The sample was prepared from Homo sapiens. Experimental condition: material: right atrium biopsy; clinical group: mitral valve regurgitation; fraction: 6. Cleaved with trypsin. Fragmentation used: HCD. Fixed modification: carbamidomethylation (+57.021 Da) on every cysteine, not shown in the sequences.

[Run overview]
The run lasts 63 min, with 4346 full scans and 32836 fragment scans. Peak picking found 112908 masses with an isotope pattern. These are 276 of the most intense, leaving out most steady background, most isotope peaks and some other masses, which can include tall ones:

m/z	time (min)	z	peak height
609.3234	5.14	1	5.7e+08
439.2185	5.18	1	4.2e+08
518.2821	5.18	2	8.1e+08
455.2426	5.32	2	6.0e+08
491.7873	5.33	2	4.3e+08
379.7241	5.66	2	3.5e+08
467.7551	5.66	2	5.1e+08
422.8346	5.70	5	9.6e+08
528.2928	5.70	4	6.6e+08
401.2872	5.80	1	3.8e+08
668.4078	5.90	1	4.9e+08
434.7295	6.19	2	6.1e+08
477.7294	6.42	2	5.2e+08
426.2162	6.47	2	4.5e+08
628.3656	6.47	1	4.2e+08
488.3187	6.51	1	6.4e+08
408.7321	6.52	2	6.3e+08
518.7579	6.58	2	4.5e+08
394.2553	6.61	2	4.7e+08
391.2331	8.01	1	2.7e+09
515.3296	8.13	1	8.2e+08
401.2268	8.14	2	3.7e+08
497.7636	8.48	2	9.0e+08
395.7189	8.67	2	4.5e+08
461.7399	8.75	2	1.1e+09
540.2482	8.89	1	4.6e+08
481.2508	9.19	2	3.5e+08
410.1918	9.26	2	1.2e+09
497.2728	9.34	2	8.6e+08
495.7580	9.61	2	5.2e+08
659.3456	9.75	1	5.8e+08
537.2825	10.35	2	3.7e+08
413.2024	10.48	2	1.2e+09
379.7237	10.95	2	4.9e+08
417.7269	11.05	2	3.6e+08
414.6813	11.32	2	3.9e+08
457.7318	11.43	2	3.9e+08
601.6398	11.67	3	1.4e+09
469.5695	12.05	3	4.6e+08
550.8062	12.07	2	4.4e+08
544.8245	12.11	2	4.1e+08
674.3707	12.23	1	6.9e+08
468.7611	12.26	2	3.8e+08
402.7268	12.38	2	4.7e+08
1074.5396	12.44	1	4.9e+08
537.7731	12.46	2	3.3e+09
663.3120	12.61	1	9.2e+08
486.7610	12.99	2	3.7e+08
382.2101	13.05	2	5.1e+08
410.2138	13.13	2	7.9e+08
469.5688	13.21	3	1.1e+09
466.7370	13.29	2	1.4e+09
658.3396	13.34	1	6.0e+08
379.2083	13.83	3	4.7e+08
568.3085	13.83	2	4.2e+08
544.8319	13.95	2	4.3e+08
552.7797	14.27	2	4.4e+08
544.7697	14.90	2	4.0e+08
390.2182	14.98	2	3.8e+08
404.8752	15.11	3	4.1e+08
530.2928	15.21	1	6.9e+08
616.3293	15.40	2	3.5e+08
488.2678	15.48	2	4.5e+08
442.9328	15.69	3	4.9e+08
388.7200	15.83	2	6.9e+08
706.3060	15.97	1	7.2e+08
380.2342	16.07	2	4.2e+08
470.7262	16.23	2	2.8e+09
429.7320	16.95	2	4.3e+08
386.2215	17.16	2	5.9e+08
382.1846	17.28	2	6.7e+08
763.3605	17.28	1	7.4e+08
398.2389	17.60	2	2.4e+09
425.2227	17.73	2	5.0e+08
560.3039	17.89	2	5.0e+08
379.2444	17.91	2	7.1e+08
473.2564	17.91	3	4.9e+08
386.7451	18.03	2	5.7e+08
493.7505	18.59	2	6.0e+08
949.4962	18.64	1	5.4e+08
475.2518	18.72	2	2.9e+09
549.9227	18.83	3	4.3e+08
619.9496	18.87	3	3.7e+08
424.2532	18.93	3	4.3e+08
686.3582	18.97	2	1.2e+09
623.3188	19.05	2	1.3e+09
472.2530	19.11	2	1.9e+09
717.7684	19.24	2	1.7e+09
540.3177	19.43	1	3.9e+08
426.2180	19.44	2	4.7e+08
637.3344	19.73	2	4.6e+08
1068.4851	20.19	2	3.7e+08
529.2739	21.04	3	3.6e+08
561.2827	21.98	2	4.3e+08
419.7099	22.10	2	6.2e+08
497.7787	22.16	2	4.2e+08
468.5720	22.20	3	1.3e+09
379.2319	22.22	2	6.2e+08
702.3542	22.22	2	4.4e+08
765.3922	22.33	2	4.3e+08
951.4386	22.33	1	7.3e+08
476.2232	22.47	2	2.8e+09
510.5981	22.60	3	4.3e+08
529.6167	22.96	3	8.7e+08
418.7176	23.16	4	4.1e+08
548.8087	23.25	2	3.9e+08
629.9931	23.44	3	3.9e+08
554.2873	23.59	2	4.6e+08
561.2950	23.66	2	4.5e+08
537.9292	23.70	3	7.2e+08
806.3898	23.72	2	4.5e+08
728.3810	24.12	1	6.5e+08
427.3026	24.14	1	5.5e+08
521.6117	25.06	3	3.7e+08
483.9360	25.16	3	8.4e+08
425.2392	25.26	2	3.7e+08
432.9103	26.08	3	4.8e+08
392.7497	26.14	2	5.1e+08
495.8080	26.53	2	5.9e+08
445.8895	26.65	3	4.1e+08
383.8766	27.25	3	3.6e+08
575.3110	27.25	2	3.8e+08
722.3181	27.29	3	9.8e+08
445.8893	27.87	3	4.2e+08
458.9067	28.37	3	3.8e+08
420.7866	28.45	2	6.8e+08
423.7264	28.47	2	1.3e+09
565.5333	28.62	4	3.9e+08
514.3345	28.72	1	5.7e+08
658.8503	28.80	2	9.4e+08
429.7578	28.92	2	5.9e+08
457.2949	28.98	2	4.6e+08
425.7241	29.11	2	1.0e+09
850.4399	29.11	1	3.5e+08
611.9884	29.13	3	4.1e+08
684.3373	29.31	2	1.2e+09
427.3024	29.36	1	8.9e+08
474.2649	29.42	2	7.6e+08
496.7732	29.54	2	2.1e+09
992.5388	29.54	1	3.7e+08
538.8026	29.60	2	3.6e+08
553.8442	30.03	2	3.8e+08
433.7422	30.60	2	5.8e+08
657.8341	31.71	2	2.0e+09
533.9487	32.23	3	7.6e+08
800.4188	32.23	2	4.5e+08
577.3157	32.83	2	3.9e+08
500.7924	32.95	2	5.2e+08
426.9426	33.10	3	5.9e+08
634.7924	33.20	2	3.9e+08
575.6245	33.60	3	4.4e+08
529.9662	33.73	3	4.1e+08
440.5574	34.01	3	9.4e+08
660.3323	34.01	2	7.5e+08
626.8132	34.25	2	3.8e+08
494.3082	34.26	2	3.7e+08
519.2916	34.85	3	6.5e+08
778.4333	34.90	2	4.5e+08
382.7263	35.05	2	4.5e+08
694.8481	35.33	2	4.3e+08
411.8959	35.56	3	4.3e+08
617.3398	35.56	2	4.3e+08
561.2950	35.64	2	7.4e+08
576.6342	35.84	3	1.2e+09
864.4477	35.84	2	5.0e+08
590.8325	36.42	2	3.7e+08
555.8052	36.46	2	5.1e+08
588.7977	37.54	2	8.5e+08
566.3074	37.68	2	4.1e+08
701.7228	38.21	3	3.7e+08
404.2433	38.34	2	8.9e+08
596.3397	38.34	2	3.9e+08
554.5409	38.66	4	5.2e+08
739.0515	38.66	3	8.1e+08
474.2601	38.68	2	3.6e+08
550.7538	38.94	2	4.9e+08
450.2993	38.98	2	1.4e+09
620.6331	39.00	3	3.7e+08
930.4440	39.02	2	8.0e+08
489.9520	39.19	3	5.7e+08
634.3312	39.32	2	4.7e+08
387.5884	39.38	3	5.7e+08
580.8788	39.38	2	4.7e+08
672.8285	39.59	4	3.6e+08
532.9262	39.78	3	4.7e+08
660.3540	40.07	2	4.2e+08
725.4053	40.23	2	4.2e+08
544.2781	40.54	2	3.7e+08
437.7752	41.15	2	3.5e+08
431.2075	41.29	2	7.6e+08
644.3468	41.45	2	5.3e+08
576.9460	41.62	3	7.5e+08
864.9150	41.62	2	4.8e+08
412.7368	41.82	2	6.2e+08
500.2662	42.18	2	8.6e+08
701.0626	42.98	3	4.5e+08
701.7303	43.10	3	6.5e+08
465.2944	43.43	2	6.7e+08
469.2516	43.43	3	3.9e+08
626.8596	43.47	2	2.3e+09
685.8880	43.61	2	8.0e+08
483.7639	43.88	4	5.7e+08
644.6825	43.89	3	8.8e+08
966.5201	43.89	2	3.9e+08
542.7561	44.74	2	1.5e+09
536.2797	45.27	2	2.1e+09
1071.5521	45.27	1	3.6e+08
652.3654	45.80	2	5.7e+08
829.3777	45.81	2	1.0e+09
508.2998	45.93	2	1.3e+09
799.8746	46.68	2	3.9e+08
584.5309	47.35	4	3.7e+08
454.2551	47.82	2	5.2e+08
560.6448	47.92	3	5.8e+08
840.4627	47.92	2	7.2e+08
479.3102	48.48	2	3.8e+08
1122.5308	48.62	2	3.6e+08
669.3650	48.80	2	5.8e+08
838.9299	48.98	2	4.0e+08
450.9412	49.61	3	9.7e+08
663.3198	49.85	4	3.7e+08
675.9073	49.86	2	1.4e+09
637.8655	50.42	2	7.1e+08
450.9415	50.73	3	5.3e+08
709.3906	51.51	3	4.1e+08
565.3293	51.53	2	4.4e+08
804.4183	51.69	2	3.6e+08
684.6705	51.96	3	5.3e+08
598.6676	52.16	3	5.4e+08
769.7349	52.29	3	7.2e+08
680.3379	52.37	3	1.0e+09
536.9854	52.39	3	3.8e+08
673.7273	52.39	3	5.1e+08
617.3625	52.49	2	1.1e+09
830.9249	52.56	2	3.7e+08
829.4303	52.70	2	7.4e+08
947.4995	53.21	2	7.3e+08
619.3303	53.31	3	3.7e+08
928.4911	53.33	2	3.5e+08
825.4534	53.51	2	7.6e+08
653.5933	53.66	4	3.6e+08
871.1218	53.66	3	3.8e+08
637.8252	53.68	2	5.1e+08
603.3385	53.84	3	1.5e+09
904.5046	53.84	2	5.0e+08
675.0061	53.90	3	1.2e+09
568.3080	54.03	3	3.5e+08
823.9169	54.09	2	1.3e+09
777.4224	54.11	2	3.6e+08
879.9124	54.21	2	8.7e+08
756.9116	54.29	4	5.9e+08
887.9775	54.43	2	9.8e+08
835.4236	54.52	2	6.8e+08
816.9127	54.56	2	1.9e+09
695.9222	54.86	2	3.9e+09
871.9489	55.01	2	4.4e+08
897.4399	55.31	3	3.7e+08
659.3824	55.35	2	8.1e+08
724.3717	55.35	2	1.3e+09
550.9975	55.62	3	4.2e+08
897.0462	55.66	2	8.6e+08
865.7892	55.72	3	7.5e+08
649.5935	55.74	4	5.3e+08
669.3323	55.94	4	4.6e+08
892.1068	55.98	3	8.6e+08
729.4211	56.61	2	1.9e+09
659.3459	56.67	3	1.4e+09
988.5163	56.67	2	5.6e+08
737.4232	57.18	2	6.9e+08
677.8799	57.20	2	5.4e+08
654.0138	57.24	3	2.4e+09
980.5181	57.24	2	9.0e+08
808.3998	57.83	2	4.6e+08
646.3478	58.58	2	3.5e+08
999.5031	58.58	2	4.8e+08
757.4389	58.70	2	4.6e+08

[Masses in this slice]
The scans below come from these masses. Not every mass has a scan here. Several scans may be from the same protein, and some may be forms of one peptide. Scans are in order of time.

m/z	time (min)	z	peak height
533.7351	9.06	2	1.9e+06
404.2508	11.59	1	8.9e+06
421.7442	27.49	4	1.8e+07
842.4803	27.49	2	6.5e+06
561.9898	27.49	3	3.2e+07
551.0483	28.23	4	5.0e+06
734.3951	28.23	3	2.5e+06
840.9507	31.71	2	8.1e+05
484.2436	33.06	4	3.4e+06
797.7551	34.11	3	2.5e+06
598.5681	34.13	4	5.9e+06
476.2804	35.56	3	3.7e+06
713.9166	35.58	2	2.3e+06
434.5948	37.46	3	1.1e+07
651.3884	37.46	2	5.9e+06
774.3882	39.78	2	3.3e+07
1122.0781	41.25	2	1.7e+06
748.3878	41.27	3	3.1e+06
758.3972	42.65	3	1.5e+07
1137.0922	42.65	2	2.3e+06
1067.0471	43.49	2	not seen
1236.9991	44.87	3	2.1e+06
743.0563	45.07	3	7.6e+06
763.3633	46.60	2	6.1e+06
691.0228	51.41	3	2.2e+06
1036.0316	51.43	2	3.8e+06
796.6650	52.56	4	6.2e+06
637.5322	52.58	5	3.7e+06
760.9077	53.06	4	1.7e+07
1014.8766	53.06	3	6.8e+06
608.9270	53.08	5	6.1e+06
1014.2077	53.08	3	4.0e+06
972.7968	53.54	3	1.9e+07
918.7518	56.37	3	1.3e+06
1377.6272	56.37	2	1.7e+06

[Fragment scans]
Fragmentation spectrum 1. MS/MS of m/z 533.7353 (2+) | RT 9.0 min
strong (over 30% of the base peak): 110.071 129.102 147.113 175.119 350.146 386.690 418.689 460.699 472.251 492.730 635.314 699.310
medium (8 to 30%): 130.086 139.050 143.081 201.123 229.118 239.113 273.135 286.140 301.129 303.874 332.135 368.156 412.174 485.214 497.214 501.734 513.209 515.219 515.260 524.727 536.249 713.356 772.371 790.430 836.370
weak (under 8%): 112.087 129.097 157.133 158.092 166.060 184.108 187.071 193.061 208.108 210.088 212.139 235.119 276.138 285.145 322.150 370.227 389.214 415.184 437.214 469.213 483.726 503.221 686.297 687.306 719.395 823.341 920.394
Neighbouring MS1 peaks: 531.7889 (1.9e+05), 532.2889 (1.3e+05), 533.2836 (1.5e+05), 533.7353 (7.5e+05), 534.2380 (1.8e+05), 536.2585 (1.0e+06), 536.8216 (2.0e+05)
Fragment assignments: y1 at 175.12 | y3 at 389.21 | y4 at 536.25 | y5 at 699.31 | y6 at 836.37 | y6^2+ at 418.69 | y7^2+ at 469.21 | b3 at 368.16 | y1-NH3 at 158.09 | y4-CH4SO at 472.25 | y5-CH4SO at 635.31 | y6-CH4SO at 772.37 | y6-CH4SO^2+ at 386.69 | y7-NH3 at 920.39 | y7-CH4SO^2+ at 437.21 | y7-NH3^2+ at 460.70 | b3-H2O at 350.15 | b4-H2O at 513.21 | prec-CH4SO^2+ at 501.73 | prec-H2O^2+ at 524.73 | immonium H at 110.07 | immonium R-NH3 at 112.09
Suggested sequence: ETHYM[+15.9949]VDR - 0.99

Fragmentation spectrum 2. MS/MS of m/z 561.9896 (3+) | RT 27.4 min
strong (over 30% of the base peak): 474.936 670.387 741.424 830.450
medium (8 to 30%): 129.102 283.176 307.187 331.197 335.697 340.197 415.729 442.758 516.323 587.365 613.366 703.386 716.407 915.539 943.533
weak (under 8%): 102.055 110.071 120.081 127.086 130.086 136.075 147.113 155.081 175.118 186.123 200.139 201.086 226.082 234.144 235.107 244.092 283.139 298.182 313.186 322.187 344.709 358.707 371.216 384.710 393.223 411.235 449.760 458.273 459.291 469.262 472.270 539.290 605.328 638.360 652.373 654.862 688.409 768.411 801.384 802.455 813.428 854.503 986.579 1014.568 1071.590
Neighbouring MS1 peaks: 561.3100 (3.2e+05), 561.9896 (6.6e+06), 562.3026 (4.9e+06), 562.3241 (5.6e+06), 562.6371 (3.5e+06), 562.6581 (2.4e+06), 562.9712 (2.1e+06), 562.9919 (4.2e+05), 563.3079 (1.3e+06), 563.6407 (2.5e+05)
Fragment assignments: y1 at 147.11 | y2 at 234.14 | y3 at 331.20 | y4 at 459.29 | y6 at 613.37 | y6^2+ at 307.19 | y7 at 670.39 | y7^2+ at 335.70 | y8 at 741.42 | y8^2+ at 371.22 | y9 at 854.50 | b4 at 516.32 | b5 at 587.37 | b6 at 716.41 | b6^2+ at 358.71 | b7 at 830.45 | b7^2+ at 415.73 | b8 at 943.53 | b8^2+ at 472.27 | b9 at 1014.57 | b10 at 1071.59 | y1-H2O at 129.10 | y1-NH3 at 130.09 | y3-H2O at 313.19 | y6-H2O^2+ at 298.18 | y7-H2O at 652.37 | b7-NH3 at 813.43 | a6 at 688.41 | a7 at 802.46 | a8 at 915.54 | a9 at 986.58 | internal GP-CO at 127.09 | internal GP at 155.08 | internal GK at 186.12 | internal AE at 201.09 | internal EN-H2O at 226.08 | internal EN at 244.09 | internal AGPG at 283.14 | internal PGK at 283.18 | internal GPGK at 340.20 | immonium E at 102.06 | immonium F at 120.08
Suggested sequence: FRVLAENLAGPGKPSK - 0.99

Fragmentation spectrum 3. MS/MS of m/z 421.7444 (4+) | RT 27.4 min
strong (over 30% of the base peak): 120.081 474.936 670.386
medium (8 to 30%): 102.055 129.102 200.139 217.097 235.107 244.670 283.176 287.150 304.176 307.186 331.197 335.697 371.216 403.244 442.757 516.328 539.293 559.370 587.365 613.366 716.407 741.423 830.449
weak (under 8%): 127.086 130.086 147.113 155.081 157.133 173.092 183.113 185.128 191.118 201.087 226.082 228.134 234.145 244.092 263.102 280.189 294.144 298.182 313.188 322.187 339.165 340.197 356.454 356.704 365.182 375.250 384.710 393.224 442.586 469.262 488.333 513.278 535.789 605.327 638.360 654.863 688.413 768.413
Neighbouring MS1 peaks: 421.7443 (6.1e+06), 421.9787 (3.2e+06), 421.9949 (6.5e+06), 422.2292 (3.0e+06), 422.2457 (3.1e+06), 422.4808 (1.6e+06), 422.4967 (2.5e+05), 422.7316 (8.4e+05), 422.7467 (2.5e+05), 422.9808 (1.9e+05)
Same neutral mass as scan 2, in a different charge state and at about the same time. Recurring here: scan 2's y2, y3, y6, y6^2+, y7, y7^2+, y8 and y8^2+.
Fragment assignments: y1 at 147.11 | y2 at 234.15 | y3 at 331.20 | y6 at 613.37 | y6^2+ at 307.19 | y7 at 670.39 | y7^2+ at 335.70 | y8 at 741.42 | y8^2+ at 371.22 | b2 at 304.18 | b3 at 403.24 | b4 at 516.33 | b5 at 587.37 | b6 at 716.41 | b7 at 830.45 | y1-H2O at 129.10 | y1-NH3 at 130.09 | y3-H2O at 313.19 | y6-H2O^2+ at 298.18 | b2-NH3 at 287.15 | a3 at 375.25 | a4 at 488.33 | a5 at 559.37 | a6 at 688.41 | internal GP-CO at 127.09 | internal GP at 155.08 | internal LA-CO at 157.13 | internal AE-CO at 173.09 | internal LA at 185.13 | internal NL-CO at 200.14 | internal AE at 201.09 | internal EN-H2O at 226.08 | internal NL at 228.13 | internal EN at 244.09 | internal PGK at 283.18 | internal GPGK at 340.20 | immonium E at 102.06 | immonium F at 120.08
Suggested sequence: FRVLAENLAGPGKPSK - 0.99

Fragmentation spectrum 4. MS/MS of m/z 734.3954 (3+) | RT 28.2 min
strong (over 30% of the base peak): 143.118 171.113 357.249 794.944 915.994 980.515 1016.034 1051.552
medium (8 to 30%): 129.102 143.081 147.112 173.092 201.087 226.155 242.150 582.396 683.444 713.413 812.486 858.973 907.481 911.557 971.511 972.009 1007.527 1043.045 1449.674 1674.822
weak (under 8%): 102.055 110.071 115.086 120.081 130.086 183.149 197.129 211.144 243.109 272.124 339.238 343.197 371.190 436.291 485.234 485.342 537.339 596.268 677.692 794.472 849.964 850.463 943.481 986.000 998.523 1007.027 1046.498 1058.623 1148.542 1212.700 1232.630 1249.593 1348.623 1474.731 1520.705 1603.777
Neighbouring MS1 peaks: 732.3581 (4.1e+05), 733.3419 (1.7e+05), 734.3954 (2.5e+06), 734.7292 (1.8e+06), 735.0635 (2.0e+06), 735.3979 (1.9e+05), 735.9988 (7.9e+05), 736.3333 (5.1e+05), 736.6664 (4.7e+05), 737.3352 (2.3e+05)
Fragment assignments: y1 at 147.11 | y3 at 357.25 | y4 at 485.34 | y5 at 582.40 | y6 at 683.44 | y7 at 812.49 | y8 at 911.56 | y9 at 1058.62 | y11 at 1212.70 | y13^2+ at 713.41 | y14^2+ at 794.94 | y15^2+ at 858.97 | y16^2+ at 915.99 | y17^2+ at 980.52 | y18^2+ at 1016.03 | y18^3+ at 677.69 | y19^2+ at 1051.55 | b2 at 171.11 | b3 at 242.15 | b4 at 371.19 | b5 at 485.23 | b10 at 1046.50 | y1-H2O at 129.10 | y1-NH3 at 130.09 | y3-H2O at 339.24 | y7-H2O at 794.47 | y15-H2O^2+ at 849.96 | y15-NH3^2+ at 850.46 | y16-NH3^2+ at 907.48 | y17-NH3^2+ at 972.01 | y18-H2O^2+ at 1007.03 | y18-NH3^2+ at 1007.53 | y19-NH3^2+ at 1043.05 | b6-NH3 at 596.27 | a2 at 143.12 | a4 at 343.20 | internal AA-CO at 115.09 | internal AA at 143.08 | internal AE-CO at 173.09 | internal PI-CO at 183.15 | internal AE at 201.09 | internal PI at 211.14 | internal PK at 226.16 | internal NQ at 243.11 | internal AAE at 272.12 | internal PKPI at 436.29 | immonium E at 102.06 | immonium F at 120.08
Suggested sequence: VAAENQYGRGPFVETPKPIK - 0.99

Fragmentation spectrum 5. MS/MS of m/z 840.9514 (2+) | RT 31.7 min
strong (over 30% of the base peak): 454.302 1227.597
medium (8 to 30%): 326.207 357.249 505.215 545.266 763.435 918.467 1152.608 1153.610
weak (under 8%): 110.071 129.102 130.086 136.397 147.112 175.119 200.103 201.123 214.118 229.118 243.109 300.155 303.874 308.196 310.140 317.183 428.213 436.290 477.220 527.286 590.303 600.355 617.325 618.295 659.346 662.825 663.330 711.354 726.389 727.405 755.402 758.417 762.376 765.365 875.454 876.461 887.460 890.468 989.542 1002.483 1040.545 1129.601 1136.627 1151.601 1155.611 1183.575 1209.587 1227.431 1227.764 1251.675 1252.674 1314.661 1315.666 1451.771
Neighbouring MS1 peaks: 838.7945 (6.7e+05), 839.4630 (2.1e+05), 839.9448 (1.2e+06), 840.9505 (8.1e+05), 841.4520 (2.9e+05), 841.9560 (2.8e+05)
Fragment assignments: y1 at 147.11 | y3 at 357.25 | y4 at 454.30 | y7 at 763.44 | y10 at 1136.63 | b5 at 545.27 | b7 at 755.40 | b8 at 918.47 | b11 at 1227.60 | b12^2+ at 662.83 | b13^2+ at 711.35 | y1-H2O at 129.10 | y1-NH3 at 130.09 | y4-H2O at 436.29 | y11-H2O^2+ at 617.33 | b11-H2O at 1209.59 | a7 at 727.41 | a8 at 890.47 | internal PPI at 308.20 | internal PPD at 310.14 | b12^2+ 13C at 663.33
Suggested sequence: TTARDPIYPPDPPIK - 0.99
Likely co-fragmented peptide: VEAQVYILSKEEGGR, charge 2, m/z 839.44; its peaks: y1 at 175.12 | b2 at 229.12 | b3 at 300.16 | b4 at 428.21 | y7 at 762.38 | y8 at 875.45 | y10 at 1151.60

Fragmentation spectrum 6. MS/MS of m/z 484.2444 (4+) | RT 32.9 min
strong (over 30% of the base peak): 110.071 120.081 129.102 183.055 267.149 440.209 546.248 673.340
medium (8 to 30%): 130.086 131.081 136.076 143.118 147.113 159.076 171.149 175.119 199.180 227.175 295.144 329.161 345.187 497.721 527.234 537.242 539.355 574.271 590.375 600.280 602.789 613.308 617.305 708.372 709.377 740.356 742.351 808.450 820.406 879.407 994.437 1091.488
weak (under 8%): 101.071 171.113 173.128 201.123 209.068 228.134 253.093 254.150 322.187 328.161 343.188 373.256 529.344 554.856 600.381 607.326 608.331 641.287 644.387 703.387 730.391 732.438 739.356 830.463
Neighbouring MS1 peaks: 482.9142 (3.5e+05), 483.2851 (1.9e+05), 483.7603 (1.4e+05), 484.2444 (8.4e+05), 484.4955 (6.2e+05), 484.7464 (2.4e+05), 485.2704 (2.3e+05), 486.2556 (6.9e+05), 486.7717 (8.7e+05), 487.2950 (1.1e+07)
Fragment assignments: y1 at 175.12 | y2 at 322.19 | y4 at 613.31 | y5 at 742.35 | y6 at 879.41 | y6^2+ at 440.21 | y7 at 994.44 | y7^2+ at 497.72 | y8 at 1091.49 | y8^2+ at 546.25 | y9^2+ at 602.79 | b5 at 617.31 | b6 at 730.39 | y8-H2O^2+ at 537.24 | b5-NH3 at 600.28 | internal LL-CO at 199.18 | internal LL at 227.18 | internal VQ at 228.13 | internal DH at 253.09 | immonium Q at 101.07 | immonium H at 110.07 | immonium F at 120.08 | immonium Y at 136.08
Suggested sequence: M[+15.9949]KVQNLLPDHEYQFR - 0.99

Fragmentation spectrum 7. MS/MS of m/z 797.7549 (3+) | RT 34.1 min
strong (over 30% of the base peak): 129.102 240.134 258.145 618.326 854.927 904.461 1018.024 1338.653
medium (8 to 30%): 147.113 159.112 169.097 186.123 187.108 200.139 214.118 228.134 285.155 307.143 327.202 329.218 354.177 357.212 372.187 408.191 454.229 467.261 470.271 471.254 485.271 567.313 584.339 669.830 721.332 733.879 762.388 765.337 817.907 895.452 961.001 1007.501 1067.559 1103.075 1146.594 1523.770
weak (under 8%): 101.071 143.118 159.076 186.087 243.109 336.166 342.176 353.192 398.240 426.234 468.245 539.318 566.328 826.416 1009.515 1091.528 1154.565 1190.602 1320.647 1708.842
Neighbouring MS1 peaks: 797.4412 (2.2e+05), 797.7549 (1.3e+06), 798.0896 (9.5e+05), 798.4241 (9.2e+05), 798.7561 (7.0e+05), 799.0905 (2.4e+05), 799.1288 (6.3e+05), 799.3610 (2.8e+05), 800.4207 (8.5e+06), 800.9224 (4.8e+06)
Fragment assignments: y1 at 147.11 | y2 at 307.14 | y3 at 408.19 | y5 at 618.33 | y8 at 1007.50 | y9 at 1154.57 | y11 at 1338.65 | y11^2+ at 669.83 | y12^2+ at 733.88 | y13 at 1523.77 | y13^2+ at 762.39 | y14^2+ at 826.42 | y15 at 1708.84 | y15^2+ at 854.93 | y16^2+ at 904.46 | y17^2+ at 961.00 | y18^2+ at 1018.02 | y19^2+ at 1067.56 | y20^2+ at 1103.08 | y21^2+ at 1146.59 | b2 at 187.11 | b3 at 258.15 | b4 at 357.21 | b5 at 471.25 | b6 at 584.34 | y1-H2O at 129.10 | y11-H2O at 1320.65 | y14-NH3^2+ at 817.91 | y16-H2O^2+ at 895.45 | y18-NH3^2+ at 1009.52 | b2-H2O at 169.10 | b3-H2O at 240.13 | b5-NH3 at 454.23 | b6-H2O at 566.33 | b6-NH3 at 567.31 | a2 at 159.11 | a4 at 329.22 | internal SA at 159.08 | internal GQ at 186.09 | internal GK at 186.12 | internal NI-CO at 200.14 | internal VN at 214.12 | internal NI at 228.13 | internal GQG at 243.11 | internal AVN at 285.16 | internal VNI at 327.20 | internal VGQG at 342.18 | internal SAVN at 372.19 | internal AVNI at 398.24 | internal PSFCTK at 721.33 | immonium Q at 101.07
Suggested sequence: VSAVNIVGQGKPSFCTKPITCK - 0.99

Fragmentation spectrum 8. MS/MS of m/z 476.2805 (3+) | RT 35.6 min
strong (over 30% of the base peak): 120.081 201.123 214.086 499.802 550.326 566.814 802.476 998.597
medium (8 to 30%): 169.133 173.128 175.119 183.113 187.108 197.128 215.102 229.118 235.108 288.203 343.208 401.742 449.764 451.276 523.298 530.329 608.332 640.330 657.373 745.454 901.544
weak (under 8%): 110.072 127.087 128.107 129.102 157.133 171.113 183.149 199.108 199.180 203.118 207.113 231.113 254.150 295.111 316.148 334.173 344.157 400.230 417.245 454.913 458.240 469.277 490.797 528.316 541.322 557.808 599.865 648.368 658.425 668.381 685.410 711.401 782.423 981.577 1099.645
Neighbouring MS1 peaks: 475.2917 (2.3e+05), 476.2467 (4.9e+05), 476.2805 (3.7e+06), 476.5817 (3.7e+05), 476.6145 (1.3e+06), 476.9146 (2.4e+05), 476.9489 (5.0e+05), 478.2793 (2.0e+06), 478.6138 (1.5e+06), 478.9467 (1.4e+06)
Fragment assignments: y1 at 175.12 | y2 at 288.20 | y3 at 417.25 | y4 at 530.33 | y5 at 658.43 | y6 at 745.45 | y7 at 802.48 | y7^2+ at 401.74 | y8 at 901.54 | y8^2+ at 451.28 | y9 at 998.60 | y9^2+ at 499.80 | y10 at 1099.65 | y10^2+ at 550.33 | y11^2+ at 599.87 | y12^2+ at 657.37 | b2 at 229.12 | y9-NH3 at 981.58 | y9-H2O^2+ at 490.80 | y10-H2O^2+ at 541.32 | y12-H2O^2+ at 648.37 | a2 at 201.12 | internal PV-CO at 169.13 | internal TP-CO at 171.11 | internal DV-CO at 187.11 | internal PV at 197.13 | internal TP at 199.11 | internal DV at 215.10 | internal PVG at 254.15 | internal DVT at 316.15 | internal PVGSK at 469.28
Suggested sequence: IDVTPVGSKLEIR - 0.99

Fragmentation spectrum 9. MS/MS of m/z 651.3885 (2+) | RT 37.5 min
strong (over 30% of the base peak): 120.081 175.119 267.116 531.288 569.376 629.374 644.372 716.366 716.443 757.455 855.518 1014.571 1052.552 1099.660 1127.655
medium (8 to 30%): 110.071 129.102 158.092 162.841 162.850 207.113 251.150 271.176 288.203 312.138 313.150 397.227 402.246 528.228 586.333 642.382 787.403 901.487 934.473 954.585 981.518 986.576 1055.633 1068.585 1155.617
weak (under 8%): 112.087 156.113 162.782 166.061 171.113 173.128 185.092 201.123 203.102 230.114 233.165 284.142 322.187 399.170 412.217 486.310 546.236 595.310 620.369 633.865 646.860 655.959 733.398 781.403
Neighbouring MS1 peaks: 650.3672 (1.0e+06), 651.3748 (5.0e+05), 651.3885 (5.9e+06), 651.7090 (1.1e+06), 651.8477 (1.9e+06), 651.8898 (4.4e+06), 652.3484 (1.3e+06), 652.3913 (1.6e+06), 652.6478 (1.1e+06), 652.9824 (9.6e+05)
Fragment assignments: y1 at 175.12 | y2 at 288.20 | y5 at 569.38 | y6 at 716.44 | y8^2+ at 486.31 | b3 at 230.11 | b6 at 586.33 | b7 at 733.40 | b9 at 901.49 | b10 at 1014.57 | b11 at 1127.66 | y1-NH3 at 158.09 | y2-NH3 at 271.18 | y7-NH3 at 855.52 | y8-NH3 at 954.59 | y9-NH3 at 1055.63 | b4-H2O at 313.15 | b5-H2O at 412.22 | b7-NH3 at 716.37 | a10 at 986.58 | a11 at 1099.66 | prec-H2O^2+ at 642.38 | internal TV-CO at 173.13 | internal TT-H2O at 185.09 | internal TV at 201.12 | internal TT at 203.10 | immonium R-NH3 at 112.09 | immonium F at 120.08
Suggested sequence: AGTTVRFPAIIR - 0.99
Likely co-fragmented peptide: LHATVMNTLFR, charge 2, m/z 651.85; its peaks: b2 at 251.15 | b3 at 322.19 | y6 at 781.40 | b9 at 981.52 | y9 at 1052.55

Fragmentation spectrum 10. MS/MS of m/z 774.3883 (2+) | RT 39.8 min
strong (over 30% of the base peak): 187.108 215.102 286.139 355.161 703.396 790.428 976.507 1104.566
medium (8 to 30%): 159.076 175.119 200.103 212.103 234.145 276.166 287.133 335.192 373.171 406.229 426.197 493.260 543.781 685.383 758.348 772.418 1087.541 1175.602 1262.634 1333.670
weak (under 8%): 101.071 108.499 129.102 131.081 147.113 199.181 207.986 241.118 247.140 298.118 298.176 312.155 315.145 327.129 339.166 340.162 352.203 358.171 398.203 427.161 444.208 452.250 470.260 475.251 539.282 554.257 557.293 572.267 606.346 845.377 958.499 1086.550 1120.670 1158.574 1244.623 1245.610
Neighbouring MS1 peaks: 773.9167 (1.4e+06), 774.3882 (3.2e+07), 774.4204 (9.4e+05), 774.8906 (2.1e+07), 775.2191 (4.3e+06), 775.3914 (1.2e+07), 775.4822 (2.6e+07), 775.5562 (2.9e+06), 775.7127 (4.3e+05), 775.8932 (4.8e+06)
Fragment assignments: y1 at 147.11 | y2 at 234.15 | y3 at 335.19 | y4 at 406.23 | y5 at 493.26 | y6 at 606.35 | y7 at 703.40 | y7^2+ at 352.20 | y8 at 790.43 | y9 at 976.51 | y10 at 1104.57 | y11 at 1175.60 | y12 at 1262.63 | y13 at 1333.67 | b2 at 215.10 | b3 at 286.14 | b4 at 373.17 | b5 at 444.21 | b6 at 572.27 | b7 at 758.35 | b8 at 845.38 | y1-H2O at 129.10 | y5-H2O at 475.25 | y7-H2O at 685.38 | y8-H2O at 772.42 | y9-H2O at 958.50 | y10-H2O at 1086.55 | y10-NH3 at 1087.54 | y10-H2O^2+ at 543.78 | y11-NH3 at 1158.57 | y12-H2O at 1244.62 | y12-NH3 at 1245.61 | b4-H2O at 355.16 | b5-H2O at 426.20 | b6-H2O at 554.26 | a2 at 187.11 | internal AS-CO at 131.08 | internal AS at 159.08 | internal AQ at 200.10 | internal SAQ at 287.13 | internal SPL at 298.18 | internal QW at 315.15 | internal ASAQ at 358.17 | internal PLSAT at 470.26 | internal PLSATS at 557.29 | immonium Q at 101.07
Suggested sequence: DVASAQWSPLSATSK - 0.99

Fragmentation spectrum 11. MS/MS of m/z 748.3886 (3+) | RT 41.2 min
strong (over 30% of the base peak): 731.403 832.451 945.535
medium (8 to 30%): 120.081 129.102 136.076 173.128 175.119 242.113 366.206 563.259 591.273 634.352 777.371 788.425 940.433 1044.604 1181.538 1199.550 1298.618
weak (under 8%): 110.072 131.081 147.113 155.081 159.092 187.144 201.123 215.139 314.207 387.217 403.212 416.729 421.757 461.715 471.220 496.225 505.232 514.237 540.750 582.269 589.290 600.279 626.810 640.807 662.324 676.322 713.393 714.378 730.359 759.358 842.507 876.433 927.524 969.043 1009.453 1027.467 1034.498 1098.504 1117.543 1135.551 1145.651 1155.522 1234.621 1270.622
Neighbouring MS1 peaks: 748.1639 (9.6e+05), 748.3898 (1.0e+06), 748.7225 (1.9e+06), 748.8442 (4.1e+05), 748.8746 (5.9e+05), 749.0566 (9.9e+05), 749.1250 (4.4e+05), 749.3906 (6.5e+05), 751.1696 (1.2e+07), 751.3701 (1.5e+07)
Fragment assignments: y1 at 175.12 | y6 at 634.35 | y7 at 731.40 | y7^2+ at 366.21 | y8 at 832.45 | y8^2+ at 416.73 | y9 at 945.54 | y10 at 1044.60 | y11 at 1145.65 | b3 at 403.21 | b4 at 589.29 | b5 at 676.32 | b6 at 777.37 | b7 at 940.43 | b8 at 1027.47 | b8^2+ at 514.24 | b9 at 1098.50 | b10 at 1199.55 | b10^2+ at 600.28 | b11 at 1298.62 | y7-H2O at 713.39 | y7-NH3 at 714.38 | y9-H2O at 927.52 | b6-H2O at 759.36 | b7-CH4SO at 876.43 | b7-H2O^2+ at 461.72 | b8-H2O at 1009.45 | b8-H2O^2+ at 505.23 | b9-CH4SO at 1034.50 | b9-H2O^2+ at 540.75 | b10-CH4SO at 1135.55 | b10-H2O at 1181.54 | b10-H2O^2+ at 591.27 | b11-CH4SO at 1234.62 | b11-H2O^2+ at 640.81 | a11 at 1270.62 | internal PG at 155.08 | internal TV-CO at 173.13 | internal LT-CO at 187.14 | internal TV at 201.12 | internal LT at 215.14 | internal TVL at 314.21 | immonium Y at 136.08 | immonium W at 159.09
Suggested sequence: RM[+15.9949]VWSTYSATVLTPGTTVTR - 0.99

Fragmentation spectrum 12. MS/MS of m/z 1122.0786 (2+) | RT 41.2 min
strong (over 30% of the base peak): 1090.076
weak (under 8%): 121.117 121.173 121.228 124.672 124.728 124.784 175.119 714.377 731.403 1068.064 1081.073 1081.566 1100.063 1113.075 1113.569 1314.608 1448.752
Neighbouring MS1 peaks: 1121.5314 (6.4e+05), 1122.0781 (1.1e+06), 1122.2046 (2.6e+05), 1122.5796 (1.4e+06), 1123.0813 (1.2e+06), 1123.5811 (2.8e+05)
Fragment assignments: y1 at 175.12 | y7 at 731.40 | y7-NH3 at 714.38 | y14-H2O at 1448.75 | prec-CH4SO^2+ at 1090.08 | prec-H2O^2+ at 1113.08 | prec-NH3^2+ at 1113.57
Suggested sequence: RM[+15.9949]VWSTYSATVLTPGTTVTR - 0.60

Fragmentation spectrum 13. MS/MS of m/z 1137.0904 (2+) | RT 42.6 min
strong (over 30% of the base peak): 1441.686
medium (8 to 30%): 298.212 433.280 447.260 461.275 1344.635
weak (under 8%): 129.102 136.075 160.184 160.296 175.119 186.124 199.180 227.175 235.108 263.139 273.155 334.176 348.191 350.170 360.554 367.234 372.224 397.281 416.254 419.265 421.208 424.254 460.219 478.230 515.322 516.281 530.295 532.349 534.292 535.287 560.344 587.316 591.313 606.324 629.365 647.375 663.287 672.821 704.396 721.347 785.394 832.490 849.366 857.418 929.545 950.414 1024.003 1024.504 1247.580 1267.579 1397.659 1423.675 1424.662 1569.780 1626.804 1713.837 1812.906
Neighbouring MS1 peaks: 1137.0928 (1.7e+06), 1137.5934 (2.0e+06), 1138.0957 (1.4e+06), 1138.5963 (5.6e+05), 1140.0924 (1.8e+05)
Fragment assignments: y1 at 175.12 | y5 at 663.29 | y6 at 849.37 | y7 at 950.41 | y10 at 1247.58 | y11 at 1344.64 | y11^2+ at 672.82 | y12 at 1441.69 | y12^2+ at 721.35 | y13 at 1569.78 | y13^2+ at 785.39 | y14 at 1626.80 | y15 at 1713.84 | y15^2+ at 857.42 | y16 at 1812.91 | y18^2+ at 1024.00 | b2 at 227.18 | b3 at 298.21 | b4 at 461.28 | b5 at 560.34 | b6 at 647.38 | b7 at 704.40 | b8 at 832.49 | b9 at 929.55 | y12-H2O at 1423.68 | y12-NH3 at 1424.66 | b6-H2O at 629.37 | a2 at 199.18 | a4 at 433.28 | a5 at 532.35 | internal GK at 186.12 | internal AY at 235.11 | internal YV at 263.14 | internal SGK at 273.16 | internal AYV at 334.18 | internal IAY at 348.19 | internal YVS at 350.17 | internal VSGK at 372.22 | internal AYVS at 421.21 | internal IAYV at 447.26 | immonium Y at 136.08 | y18^2+ 13C at 1024.50
Suggested sequence: IIAYVSGKPPPTVTWNMNER - 0.99

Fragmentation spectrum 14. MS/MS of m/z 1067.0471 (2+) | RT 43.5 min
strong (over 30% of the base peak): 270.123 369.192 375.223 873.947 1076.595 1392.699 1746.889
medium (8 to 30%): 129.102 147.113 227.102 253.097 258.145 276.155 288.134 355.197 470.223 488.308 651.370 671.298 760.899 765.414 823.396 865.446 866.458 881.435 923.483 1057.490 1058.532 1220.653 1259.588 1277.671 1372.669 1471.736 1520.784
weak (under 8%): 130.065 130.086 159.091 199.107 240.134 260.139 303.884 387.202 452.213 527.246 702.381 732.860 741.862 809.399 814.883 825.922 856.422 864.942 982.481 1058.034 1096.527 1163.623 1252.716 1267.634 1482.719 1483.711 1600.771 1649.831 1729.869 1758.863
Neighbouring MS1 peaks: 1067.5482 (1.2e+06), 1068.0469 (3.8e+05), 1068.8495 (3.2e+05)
Fragment assignments: y1 at 147.11 | y2 at 276.16 | y3 at 375.22 | y4 at 488.31 | y5 at 651.37 | y6 at 765.41 | y7 at 866.46 | y9 at 1076.60 | y10 at 1163.62 | y11 at 1220.65 | y12 at 1277.67 | y13 at 1392.70 | y14 at 1520.78 | y14^2+ at 760.90 | y15 at 1649.83 | y16 at 1746.89 | y16^2+ at 873.95 | y17^2+ at 923.48 | b2 at 288.13 | b3 at 387.20 | b7 at 856.42 | b10 at 1057.49 | b12 at 1267.63 | b14 at 1482.72 | b14^2+ at 741.86 | b15^2+ at 823.40 | b16 at 1758.86 | y1-H2O at 129.10 | y1-NH3 at 130.09 | y2-H2O at 258.15 | y16-NH3 at 1729.87 | y16-H2O^2+ at 864.94 | b2-H2O at 270.12 | b3-H2O at 369.19 | b14-H2O^2+ at 732.86 | b15-NH3^2+ at 814.88 | a2 at 260.14 | prec-H2O^2+ at 1058.03 | prec-NH3^2+ at 1058.53 | internal PE-CO at 199.11 | internal PE at 227.10 | internal PEK at 355.20 | internal PEKD at 470.22 | internal PEKDG at 527.25 | internal PITNYI at 702.38 | immonium W at 159.09 | y16-H2O^2+ 13C at 865.45 | b14 13C at 1483.71
Suggested sequence: WTVPEKDGGSPITNYIVEK - 0.99

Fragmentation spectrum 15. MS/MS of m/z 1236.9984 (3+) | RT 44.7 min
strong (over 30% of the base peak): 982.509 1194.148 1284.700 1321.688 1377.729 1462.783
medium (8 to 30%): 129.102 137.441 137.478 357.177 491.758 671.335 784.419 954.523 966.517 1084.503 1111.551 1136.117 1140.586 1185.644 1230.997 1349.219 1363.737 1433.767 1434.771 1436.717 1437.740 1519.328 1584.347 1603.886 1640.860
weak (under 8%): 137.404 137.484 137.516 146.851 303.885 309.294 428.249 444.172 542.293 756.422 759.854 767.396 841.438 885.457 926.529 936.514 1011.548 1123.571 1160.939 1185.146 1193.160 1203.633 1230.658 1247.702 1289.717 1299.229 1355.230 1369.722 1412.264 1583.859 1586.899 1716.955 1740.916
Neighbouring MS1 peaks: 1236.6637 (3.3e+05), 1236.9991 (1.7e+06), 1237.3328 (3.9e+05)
Fragment assignments: y8 at 885.46 | y9 at 982.51 | y9^2+ at 491.76 | y10 at 1111.55 | y12 at 1321.69 | y13 at 1436.72 | y21^2+ at 1136.12 | y24^2+ at 1284.70 | y25^2+ at 1349.22 | y26^2+ at 1377.73 | y28^2+ at 1462.78 | y29^2+ at 1519.33 | y30^2+ at 1583.86 | y31^2+ at 1640.86 | y33^2+ at 1740.92 | y33^3+ at 1160.94 | y34^3+ at 1203.63 | b4 at 428.25 | b5 at 542.29 | b6 at 671.34 | b7 at 784.42 | b8 at 841.44 | b9 at 954.52 | b10 at 1011.55 | b11 at 1140.59 | b23^2+ at 1194.15 | b26^2+ at 1363.74 | b27^2+ at 1412.26 | b7-NH3 at 767.40 | b9-H2O at 936.51 | b11-NH3 at 1123.57 | b23-H2O^2+ at 1185.15 | b23-NH3^2+ at 1185.64 | b26-NH3^2+ at 1355.23 | a7 at 756.42 | a9 at 926.53 | prec-H2O^3+ at 1230.66 | prec-NH3^3+ at 1231.00 | internal NEI at 357.18 | internal AENE at 444.17 | y30^2+ 13C at 1584.35
Suggested sequence: VKAENEIGIGEPSLPSRPVVAKDPIEPPGPPTNFR picked at isotope +1 - 0.90

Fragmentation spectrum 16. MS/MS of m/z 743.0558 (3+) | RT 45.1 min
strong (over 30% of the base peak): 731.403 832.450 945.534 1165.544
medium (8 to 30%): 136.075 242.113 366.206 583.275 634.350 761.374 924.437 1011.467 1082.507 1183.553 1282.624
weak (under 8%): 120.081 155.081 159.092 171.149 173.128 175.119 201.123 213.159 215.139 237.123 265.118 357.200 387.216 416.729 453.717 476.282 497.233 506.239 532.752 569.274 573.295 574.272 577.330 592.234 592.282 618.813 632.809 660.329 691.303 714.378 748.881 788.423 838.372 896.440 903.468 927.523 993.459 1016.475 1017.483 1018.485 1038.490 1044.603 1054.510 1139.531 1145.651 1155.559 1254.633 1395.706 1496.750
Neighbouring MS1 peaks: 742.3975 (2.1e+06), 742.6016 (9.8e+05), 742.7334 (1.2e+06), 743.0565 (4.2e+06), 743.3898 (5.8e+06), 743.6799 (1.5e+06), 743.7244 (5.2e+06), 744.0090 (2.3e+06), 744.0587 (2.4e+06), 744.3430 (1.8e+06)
Relative to scan 11, the neutral mass is about 16.00 Da lighter. The peaks in common include scan 11's y6, y7, y7^2+, y8, y8^2+, y9, y10 and y11. Moved by the same mass: that scan's b3 to 387.22, b4 to 573.30, b5 to 660.33, b6 to 761.37, b7 to 924.44.
Fragment assignments: y1 at 175.12 | y4 at 476.28 | y5 at 577.33 | y6 at 634.35 | y7 at 731.40 | y7^2+ at 366.21 | y8 at 832.45 | y8^2+ at 416.73 | y9 at 945.53 | y10 at 1044.60 | y11 at 1145.65 | b3 at 387.22 | b4 at 573.30 | b5 at 660.33 | b6 at 761.37 | b7 at 924.44 | b8 at 1011.47 | b8^2+ at 506.24 | b9 at 1082.51 | b10 at 1183.55 | b10^2+ at 592.28 | b11 at 1282.62 | b12 at 1395.71 | b13 at 1496.75 | b13^2+ at 748.88 | y7-NH3 at 714.38 | y7-H2O^2+ at 357.20 | y9-H2O at 927.52 | b7-H2O^2+ at 453.72 | b8-H2O at 993.46 | b8-H2O^2+ at 497.23 | b9-H2O^2+ at 532.75 | b10-H2O at 1165.54 | b10-H2O^2+ at 583.28 | b11-H2O^2+ at 632.81 | a7 at 896.44 | a9 at 1054.51 | a10 at 1155.56 | a11 at 1254.63 | internal PG at 155.08 | internal TV-CO at 173.13 | internal TV at 201.12 | internal VL at 213.16 | internal LT at 215.14 | internal TY-CO at 237.12 | internal TY at 265.12 | immonium Y at 136.08 | immonium W at 159.09
Suggested sequence: RMVWSTYSATVLTPGTTVTR - 0.99

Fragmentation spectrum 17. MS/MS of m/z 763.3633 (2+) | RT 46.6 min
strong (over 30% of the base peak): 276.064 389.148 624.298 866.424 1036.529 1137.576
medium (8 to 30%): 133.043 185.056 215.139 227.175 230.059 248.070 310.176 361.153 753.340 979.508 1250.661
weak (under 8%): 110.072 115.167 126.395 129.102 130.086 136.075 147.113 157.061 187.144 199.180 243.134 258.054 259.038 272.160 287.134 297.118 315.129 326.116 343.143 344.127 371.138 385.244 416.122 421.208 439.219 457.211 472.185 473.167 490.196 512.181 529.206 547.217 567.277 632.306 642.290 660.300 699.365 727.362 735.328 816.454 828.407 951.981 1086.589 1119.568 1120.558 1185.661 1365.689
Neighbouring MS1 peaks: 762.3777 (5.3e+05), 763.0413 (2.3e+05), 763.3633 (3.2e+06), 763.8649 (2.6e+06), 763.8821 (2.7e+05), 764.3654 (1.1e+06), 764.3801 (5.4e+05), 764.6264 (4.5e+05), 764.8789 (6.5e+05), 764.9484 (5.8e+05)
Fragment assignments: y1 at 147.11 | y2 at 310.18 | y3 at 439.22 | y4 at 567.28 | y5 at 624.30 | y6 at 753.34 | y7 at 866.42 | y8 at 979.51 | y9 at 1036.53 | y10 at 1137.58 | y11 at 1250.66 | y12 at 1365.69 | b2 at 276.06 | b3 at 389.15 | b4 at 490.20 | b5 at 547.22 | b6 at 660.30 | y1-H2O at 129.10 | y1-NH3 at 130.09 | y3-H2O at 421.21 | y6-H2O at 735.33 | y10-H2O at 1119.57 | y10-NH3 at 1120.56 | b2-H2O at 258.05 | b3-H2O at 371.14 | b4-H2O at 472.19 | b5-H2O at 529.21 | b6-H2O at 642.29 | a1 at 133.04 | a2 at 248.07 | a3 at 361.15 | a6 at 632.31 | internal IT-CO at 187.14 | internal LL-CO at 199.18 | internal IT at 215.14 | internal LL at 227.18 | internal LE at 243.13 | internal ITG at 272.16 | internal EGQ-H2O at 297.12 | internal EGQ at 315.13 | internal ITGL at 385.24 | immonium Y at 136.08
Suggested sequence: CDITGLLEGQEYK - 0.99

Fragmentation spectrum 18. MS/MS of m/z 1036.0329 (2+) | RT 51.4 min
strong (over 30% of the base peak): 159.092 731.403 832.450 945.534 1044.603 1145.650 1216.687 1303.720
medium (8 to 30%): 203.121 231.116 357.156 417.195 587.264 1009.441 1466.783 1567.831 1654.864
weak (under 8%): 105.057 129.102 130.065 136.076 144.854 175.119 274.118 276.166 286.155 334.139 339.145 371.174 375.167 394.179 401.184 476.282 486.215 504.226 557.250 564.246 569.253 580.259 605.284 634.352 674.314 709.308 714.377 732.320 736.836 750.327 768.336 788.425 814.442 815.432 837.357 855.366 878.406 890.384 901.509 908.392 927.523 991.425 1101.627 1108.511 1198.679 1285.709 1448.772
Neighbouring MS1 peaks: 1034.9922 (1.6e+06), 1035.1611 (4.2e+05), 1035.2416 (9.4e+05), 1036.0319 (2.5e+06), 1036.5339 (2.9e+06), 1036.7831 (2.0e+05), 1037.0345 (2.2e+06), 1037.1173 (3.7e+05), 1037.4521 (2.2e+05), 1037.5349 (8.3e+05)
Compared with scan 16, this peptide measures about 156.09 Da lighter. Shared peaks include scan 16's y1, y4, y6, y7, y8, y9, y10 and y11. Moved by the same mass: that scan's b3 to 231.12 (b2 here), b4 to 417.20 (b3 here), b5 to 504.23 (b4 here), b7 to 768.34 (b6 here), b8 to 855.37 (b7 here).
Fragment assignments: y1 at 175.12 | y2 at 276.17 | y4 at 476.28 | y6 at 634.35 | y7 at 731.40 | y8 at 832.45 | y9 at 945.53 | y10 at 1044.60 | y11 at 1145.65 | y12 at 1216.69 | y13 at 1303.72 | y14 at 1466.78 | y15 at 1567.83 | y16 at 1654.86 | b2 at 231.12 | b3 at 417.20 | b4 at 504.23 | b6 at 768.34 | b7 at 855.37 | y7-NH3 at 714.38 | y8-H2O at 814.44 | y8-NH3 at 815.43 | y9-H2O at 927.52 | y12-H2O at 1198.68 | y13-H2O at 1285.71 | y14-H2O at 1448.77 | b4-H2O at 486.22 | b5-H2O at 587.26 | b6-H2O at 750.33 | b7-H2O at 837.36 | b8-H2O at 908.39 | b9-H2O at 1009.44 | b10-H2O at 1108.51 | a2 at 203.12 | internal WS at 274.12 | internal VW at 286.16 | internal WST-H2O at 357.16 | internal WST at 375.17 | immonium Y at 136.08 | immonium W at 159.09
Suggested sequence: MVWSTYSATVLTPGTTVTR - 0.99

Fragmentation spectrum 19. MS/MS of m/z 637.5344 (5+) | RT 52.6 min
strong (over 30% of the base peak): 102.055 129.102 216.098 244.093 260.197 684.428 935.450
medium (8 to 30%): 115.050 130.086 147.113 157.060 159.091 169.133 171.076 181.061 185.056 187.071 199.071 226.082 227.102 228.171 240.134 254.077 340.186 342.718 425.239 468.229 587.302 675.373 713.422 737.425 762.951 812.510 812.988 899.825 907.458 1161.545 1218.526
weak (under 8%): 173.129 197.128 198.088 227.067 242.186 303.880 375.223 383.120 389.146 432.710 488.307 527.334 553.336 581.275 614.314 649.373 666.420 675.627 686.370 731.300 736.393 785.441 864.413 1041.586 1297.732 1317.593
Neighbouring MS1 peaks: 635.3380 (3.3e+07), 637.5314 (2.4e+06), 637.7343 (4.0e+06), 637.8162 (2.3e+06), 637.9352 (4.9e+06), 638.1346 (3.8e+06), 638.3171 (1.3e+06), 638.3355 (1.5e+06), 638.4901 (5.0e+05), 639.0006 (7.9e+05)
Fragment assignments: y1 at 147.11 | y2 at 260.20 | y3 at 375.22 | y4 at 488.31 | y6 at 684.43 | y6^2+ at 342.72 | y9^2+ at 527.33 | y11 at 1297.73 | y11^2+ at 649.37 | y12^2+ at 713.42 | y13^2+ at 762.95 | y18^2+ at 1041.59 | y19^3+ at 737.43 | y23^3+ at 899.83 | b2 at 244.09 | y1-H2O at 129.10 | y1-NH3 at 130.09 | y2-H2O at 242.19 | y6-H2O at 666.42 | b2-H2O at 226.08 | b2-NH3 at 227.07 | b17-NH3^2+ at 935.45 | a2 at 216.10 | internal GG at 115.05 | internal PV-CO at 169.13 | internal EG at 187.07 | internal PV at 197.13 | internal VK at 228.17 | internal SDW at 389.15 | internal PVLD at 425.24 | immonium E at 102.06 | immonium W at 159.09
Suggested sequence: NEGGESDWVKTEEVVVKEDLQKPVLDLK - 0.99

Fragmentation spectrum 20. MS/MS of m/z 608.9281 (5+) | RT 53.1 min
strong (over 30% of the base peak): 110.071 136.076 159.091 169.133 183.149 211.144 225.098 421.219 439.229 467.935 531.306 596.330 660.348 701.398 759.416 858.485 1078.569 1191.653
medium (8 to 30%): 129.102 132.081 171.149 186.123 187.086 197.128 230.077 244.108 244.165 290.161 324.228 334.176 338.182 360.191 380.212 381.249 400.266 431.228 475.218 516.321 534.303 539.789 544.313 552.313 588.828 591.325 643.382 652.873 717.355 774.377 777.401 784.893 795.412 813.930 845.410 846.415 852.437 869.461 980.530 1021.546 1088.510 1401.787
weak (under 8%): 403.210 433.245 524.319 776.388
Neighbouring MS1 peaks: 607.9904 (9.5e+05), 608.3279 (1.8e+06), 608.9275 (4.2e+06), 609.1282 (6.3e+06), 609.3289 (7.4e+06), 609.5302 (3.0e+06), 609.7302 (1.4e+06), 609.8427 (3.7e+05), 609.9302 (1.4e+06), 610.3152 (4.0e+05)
Fragment assignments: y2 at 244.17 | y3 at 400.27 | y4 at 531.31 | y5 at 660.35 | y6 at 759.42 | y6^2+ at 380.21 | y7 at 858.49 | y8 at 1021.55 | y9 at 1078.57 | y9^2+ at 539.79 | y9^3+ at 360.19 | y10 at 1191.65 | y10^2+ at 596.33 | y11^2+ at 652.87 | y12 at 1401.79 | y12^2+ at 701.40 | y12^3+ at 467.94 | b2 at 225.10 | b3 at 338.18 | b4 at 439.23 | b5 at 552.31 | b7 at 795.41 | b8 at 852.44 | b9 at 980.53 | b11^2+ at 588.83 | b15^2+ at 784.89 | y1-H2O at 129.10 | b4-H2O at 421.22 | b5-H2O at 534.30 | b6-H2O at 591.33 | b7-H2O at 777.40 | b15-NH3^2+ at 776.39 | a5 at 524.32 | internal PV-CO at 169.13 | internal PI-CO at 183.15 | internal GK at 186.12 | internal PV at 197.13 | internal PI at 211.14 | internal DGG at 230.08 | internal GW at 244.11 | internal PII at 324.23 | internal IGY at 334.18 | internal PIIG at 381.25 | internal IGYV at 433.25 | internal PVYD at 475.22 | internal PIIGY at 544.31 | internal PIIGYV at 643.38 | immonium H at 110.07 | immonium Y at 136.08 | immonium W at 159.09
Suggested sequence: HSITLGWGKPVYDGGAPIIGYVVEMRPK - 0.99

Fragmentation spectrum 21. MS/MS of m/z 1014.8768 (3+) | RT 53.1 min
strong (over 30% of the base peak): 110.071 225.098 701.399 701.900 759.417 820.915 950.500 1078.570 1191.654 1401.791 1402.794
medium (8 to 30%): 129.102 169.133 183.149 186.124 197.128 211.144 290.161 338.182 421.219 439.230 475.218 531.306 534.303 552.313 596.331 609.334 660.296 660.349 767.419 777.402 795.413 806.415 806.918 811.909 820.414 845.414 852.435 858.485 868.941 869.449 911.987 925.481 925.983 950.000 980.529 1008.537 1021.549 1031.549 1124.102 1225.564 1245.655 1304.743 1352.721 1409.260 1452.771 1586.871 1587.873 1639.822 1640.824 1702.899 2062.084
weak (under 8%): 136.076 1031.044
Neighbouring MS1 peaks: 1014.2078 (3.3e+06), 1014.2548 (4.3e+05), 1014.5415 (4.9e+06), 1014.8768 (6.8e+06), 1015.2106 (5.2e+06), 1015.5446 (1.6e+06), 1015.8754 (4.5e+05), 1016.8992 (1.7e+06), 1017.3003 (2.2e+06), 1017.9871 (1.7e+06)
Fragment assignments: y4 at 531.31 | y5 at 660.35 | y6 at 759.42 | y7 at 858.49 | y8 at 1021.55 | y9 at 1078.57 | y10 at 1191.65 | y10^2+ at 596.33 | y11 at 1304.74 | y12 at 1401.79 | y12^2+ at 701.40 | y15 at 1586.87 | y19^2+ at 1031.04 | b2 at 225.10 | b3 at 338.18 | b4 at 439.23 | b5 at 552.31 | b6 at 609.33 | b7 at 795.41 | b8 at 852.44 | b9 at 980.53 | b16 at 1639.82 | b16^2+ at 820.41 | b17^2+ at 868.94 | b18^2+ at 925.48 | y1-H2O at 129.10 | b4-H2O at 421.22 | b5-H2O at 534.30 | b7-H2O at 777.40 | a7 at 767.42 | prec-NH3^3+ at 1008.54 | internal PV-CO at 169.13 | internal PI-CO at 183.15 | internal GK at 186.12 | internal PV at 197.13 | internal PI at 211.14 | internal PVYD at 475.22 | immonium H at 110.07 | immonium Y at 136.08 | y12^2+ 13C at 701.90 | b16^2+ 13C at 820.92 | b17^2+ 13C at 869.45 | b18^2+ 13C at 925.98 | y19^2+ 13C at 1031.55 | y12 13C at 1402.79 | y15 13C at 1587.87 | b16 13C at 1640.82
Suggested sequence: HSITLGWGKPVYDGGAPIIGYVVEMRPK picked at isotope +2 - 0.99

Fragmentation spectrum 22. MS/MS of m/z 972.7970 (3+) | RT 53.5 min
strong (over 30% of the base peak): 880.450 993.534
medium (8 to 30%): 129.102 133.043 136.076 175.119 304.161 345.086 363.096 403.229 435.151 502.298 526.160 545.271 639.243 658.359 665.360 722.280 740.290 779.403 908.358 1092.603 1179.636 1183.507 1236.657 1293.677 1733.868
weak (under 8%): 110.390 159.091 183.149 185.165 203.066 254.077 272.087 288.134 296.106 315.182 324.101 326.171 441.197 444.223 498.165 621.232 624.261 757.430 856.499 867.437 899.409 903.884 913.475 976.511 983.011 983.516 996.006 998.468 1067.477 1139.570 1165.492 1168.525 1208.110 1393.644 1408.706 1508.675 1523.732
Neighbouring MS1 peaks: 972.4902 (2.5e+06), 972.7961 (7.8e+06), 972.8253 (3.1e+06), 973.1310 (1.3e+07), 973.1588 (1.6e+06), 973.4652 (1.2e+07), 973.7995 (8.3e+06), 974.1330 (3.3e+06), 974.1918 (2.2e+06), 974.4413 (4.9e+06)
Fragment assignments: y1 at 175.12 | y2 at 304.16 | y3 at 403.23 | y4 at 502.30 | y5 at 665.36 | y6 at 779.40 | y7 at 880.45 | y8 at 993.53 | y9 at 1092.60 | y10 at 1179.64 | y11 at 1236.66 | y12 at 1293.68 | y13 at 1408.71 | y14 at 1523.73 | y16 at 1733.87 | y16^2+ at 867.44 | y18^2+ at 996.01 | y20^2+ at 1139.57 | b2 at 203.07 | b3 at 363.10 | b4 at 526.16 | b5 at 639.24 | b6 at 740.29 | b9 at 1183.51 | b11 at 1393.64 | b12 at 1508.68 | y8-NH3 at 976.51 | b3-H2O at 345.09 | b5-H2O at 621.23 | b6-H2O at 722.28 | b7-H2O at 908.36 | b9-H2O at 1165.49 | b16-H2O^2+ at 903.88 | a4 at 498.17 | internal TW at 288.13 | internal CY-CO at 296.11 | internal WK at 315.18 | internal CY at 324.10 | internal PLD at 326.17 | internal PLDD at 441.20 | internal WKE at 444.22 | internal TWKE at 545.27 | immonium C(cam) at 133.04 | immonium Y at 136.08 | immonium W at 159.09
Suggested sequence: DSCYLTWKEPLDDGGSVITNYVVER - 0.99

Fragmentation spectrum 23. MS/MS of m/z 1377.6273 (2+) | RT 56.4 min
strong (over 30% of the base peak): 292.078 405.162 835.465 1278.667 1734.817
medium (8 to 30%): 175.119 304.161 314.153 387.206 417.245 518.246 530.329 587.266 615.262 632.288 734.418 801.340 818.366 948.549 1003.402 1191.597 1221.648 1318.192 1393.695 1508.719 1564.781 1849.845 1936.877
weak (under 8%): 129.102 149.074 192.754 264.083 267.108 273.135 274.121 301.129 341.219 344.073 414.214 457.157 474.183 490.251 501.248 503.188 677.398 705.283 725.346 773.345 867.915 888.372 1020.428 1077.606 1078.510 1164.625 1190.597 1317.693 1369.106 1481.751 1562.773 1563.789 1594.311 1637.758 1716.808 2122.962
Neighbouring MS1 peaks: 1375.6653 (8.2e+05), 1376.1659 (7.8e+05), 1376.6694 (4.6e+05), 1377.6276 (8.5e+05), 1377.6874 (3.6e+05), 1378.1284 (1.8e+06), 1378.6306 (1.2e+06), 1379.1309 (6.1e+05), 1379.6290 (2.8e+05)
Fragment assignments: y1 at 175.12 | y2 at 304.16 | y3 at 417.25 | y4 at 530.33 | y5 at 677.40 | y6 at 734.42 | y7 at 835.47 | y8 at 948.55 | y10 at 1164.63 | y11 at 1221.65 | y12 at 1278.67 | y13 at 1393.70 | y14 at 1508.72 | y15 at 1637.76 | y16 at 1734.82 | y16^2+ at 867.92 | y17 at 1849.85 | y18 at 1936.88 | y19 at 2122.96 | b2 at 292.08 | b3 at 405.16 | b4 at 518.25 | b5 at 632.29 | b6 at 818.37 | b8 at 1020.43 | y16-H2O at 1716.81 | b5-NH3 at 615.26 | b6-NH3 at 801.34 | b7-NH3 at 888.37 | b8-NH3 at 1003.40 | a2 at 264.08 | a4 at 490.25 | prec-NH3^2+ at 1369.11 | internal NW-CO at 273.14 | internal CL at 274.12 | internal NW at 301.13 | internal LLN at 341.22 | internal CLL at 387.21 | internal LNW at 414.21 | internal DPED at 457.16 | internal CLLN at 501.25 | internal NWSD at 503.19
Suggested sequence: MCLLNWSDPEDDGGSEITGFIIER - 0.99

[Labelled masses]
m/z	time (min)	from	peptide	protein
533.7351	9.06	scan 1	ETHYM[+15.9949]VDR	TTN
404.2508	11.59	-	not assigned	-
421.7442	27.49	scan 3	FRVLAENLAGPGKPSK	TTN
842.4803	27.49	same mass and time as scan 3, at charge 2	FRVLAENLAGPGKPSK	TTN
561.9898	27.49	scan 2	FRVLAENLAGPGKPSK	TTN
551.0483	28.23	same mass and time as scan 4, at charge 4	VAAENQYGRGPFVETPKPIK	TTN
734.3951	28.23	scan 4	VAAENQYGRGPFVETPKPIK	TTN
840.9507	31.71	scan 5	TTARDPIYPPDPPIK	TTN
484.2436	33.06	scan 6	M[+15.9949]KVQNLLPDHEYQFR	TTN
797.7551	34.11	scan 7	VSAVNIVGQGKPSFCTKPITCK	TTN
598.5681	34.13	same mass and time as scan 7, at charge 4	VSAVNIVGQGKPSFCTKPITCK	TTN
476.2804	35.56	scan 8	IDVTPVGSKLEIR	TTN
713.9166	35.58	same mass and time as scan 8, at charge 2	IDVTPVGSKLEIR	TTN
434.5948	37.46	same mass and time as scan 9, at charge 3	AGTTVRFPAIIR	TTN
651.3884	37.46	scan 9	AGTTVRFPAIIR	TTN
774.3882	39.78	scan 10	DVASAQWSPLSATSK	TTN
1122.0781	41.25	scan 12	RM[+15.9949]VWSTYSATVLTPGTTVTR (uncertain)	TTN, if the peptide is right
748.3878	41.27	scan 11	RM[+15.9949]VWSTYSATVLTPGTTVTR	TTN
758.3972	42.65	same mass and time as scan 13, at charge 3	IIAYVSGKPPPTVTWNMNER	TTN
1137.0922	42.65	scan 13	IIAYVSGKPPPTVTWNMNER	TTN
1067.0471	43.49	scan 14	WTVPEKDGGSPITNYIVEK	TTN
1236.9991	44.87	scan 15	VKAENEIGIGEPSLPSRPVVAKDPIEPPGPPTNFR picked at isotope +1	TTN
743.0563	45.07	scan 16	RMVWSTYSATVLTPGTTVTR	TTN
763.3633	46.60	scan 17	CDITGLLEGQEYK	TTN
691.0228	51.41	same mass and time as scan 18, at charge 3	MVWSTYSATVLTPGTTVTR	TTN
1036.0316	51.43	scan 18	MVWSTYSATVLTPGTTVTR	TTN
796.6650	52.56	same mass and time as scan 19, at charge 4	NEGGESDWVKTEEVVVKEDLQKPVLDLK	TTN
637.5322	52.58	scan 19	NEGGESDWVKTEEVVVKEDLQKPVLDLK	TTN
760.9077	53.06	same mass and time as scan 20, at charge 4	HSITLGWGKPVYDGGAPIIGYVVEMRPK	TTN
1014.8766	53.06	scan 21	HSITLGWGKPVYDGGAPIIGYVVEMRPK picked at isotope +2	TTN
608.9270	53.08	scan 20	HSITLGWGKPVYDGGAPIIGYVVEMRPK	TTN
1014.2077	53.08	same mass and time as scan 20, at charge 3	HSITLGWGKPVYDGGAPIIGYVVEMRPK	TTN
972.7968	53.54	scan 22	DSCYLTWKEPLDDGGSVITNYVVER	TTN
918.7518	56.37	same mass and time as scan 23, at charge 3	MCLLNWSDPEDDGGSEITGFIIER	TTN
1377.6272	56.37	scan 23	MCLLNWSDPEDDGGSEITGFIIER	TTN

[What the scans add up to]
- Scans 1, 2, 3, 4, 5, 6, 7, 8, 9, 10, 11, 13, 14, 15, 16, 17, 18, 19, 20, 21, 22 and 23: 19 peptides of Titin (TTN, Q8WZ42). These scans cover residues 14882-14897, 15031-15049, 16139-16162, 16181-16193, 16930-16944, 17471-17490, 17718-17739, 18192-18204, 18251-18275, 18277-18291, 18310-18329, 18451-18462, 19084-19091, 19106-19133, 19267-19286, 19382-19431 and 19438-19465 of its 34350 residues. Scan 12 may belong here too.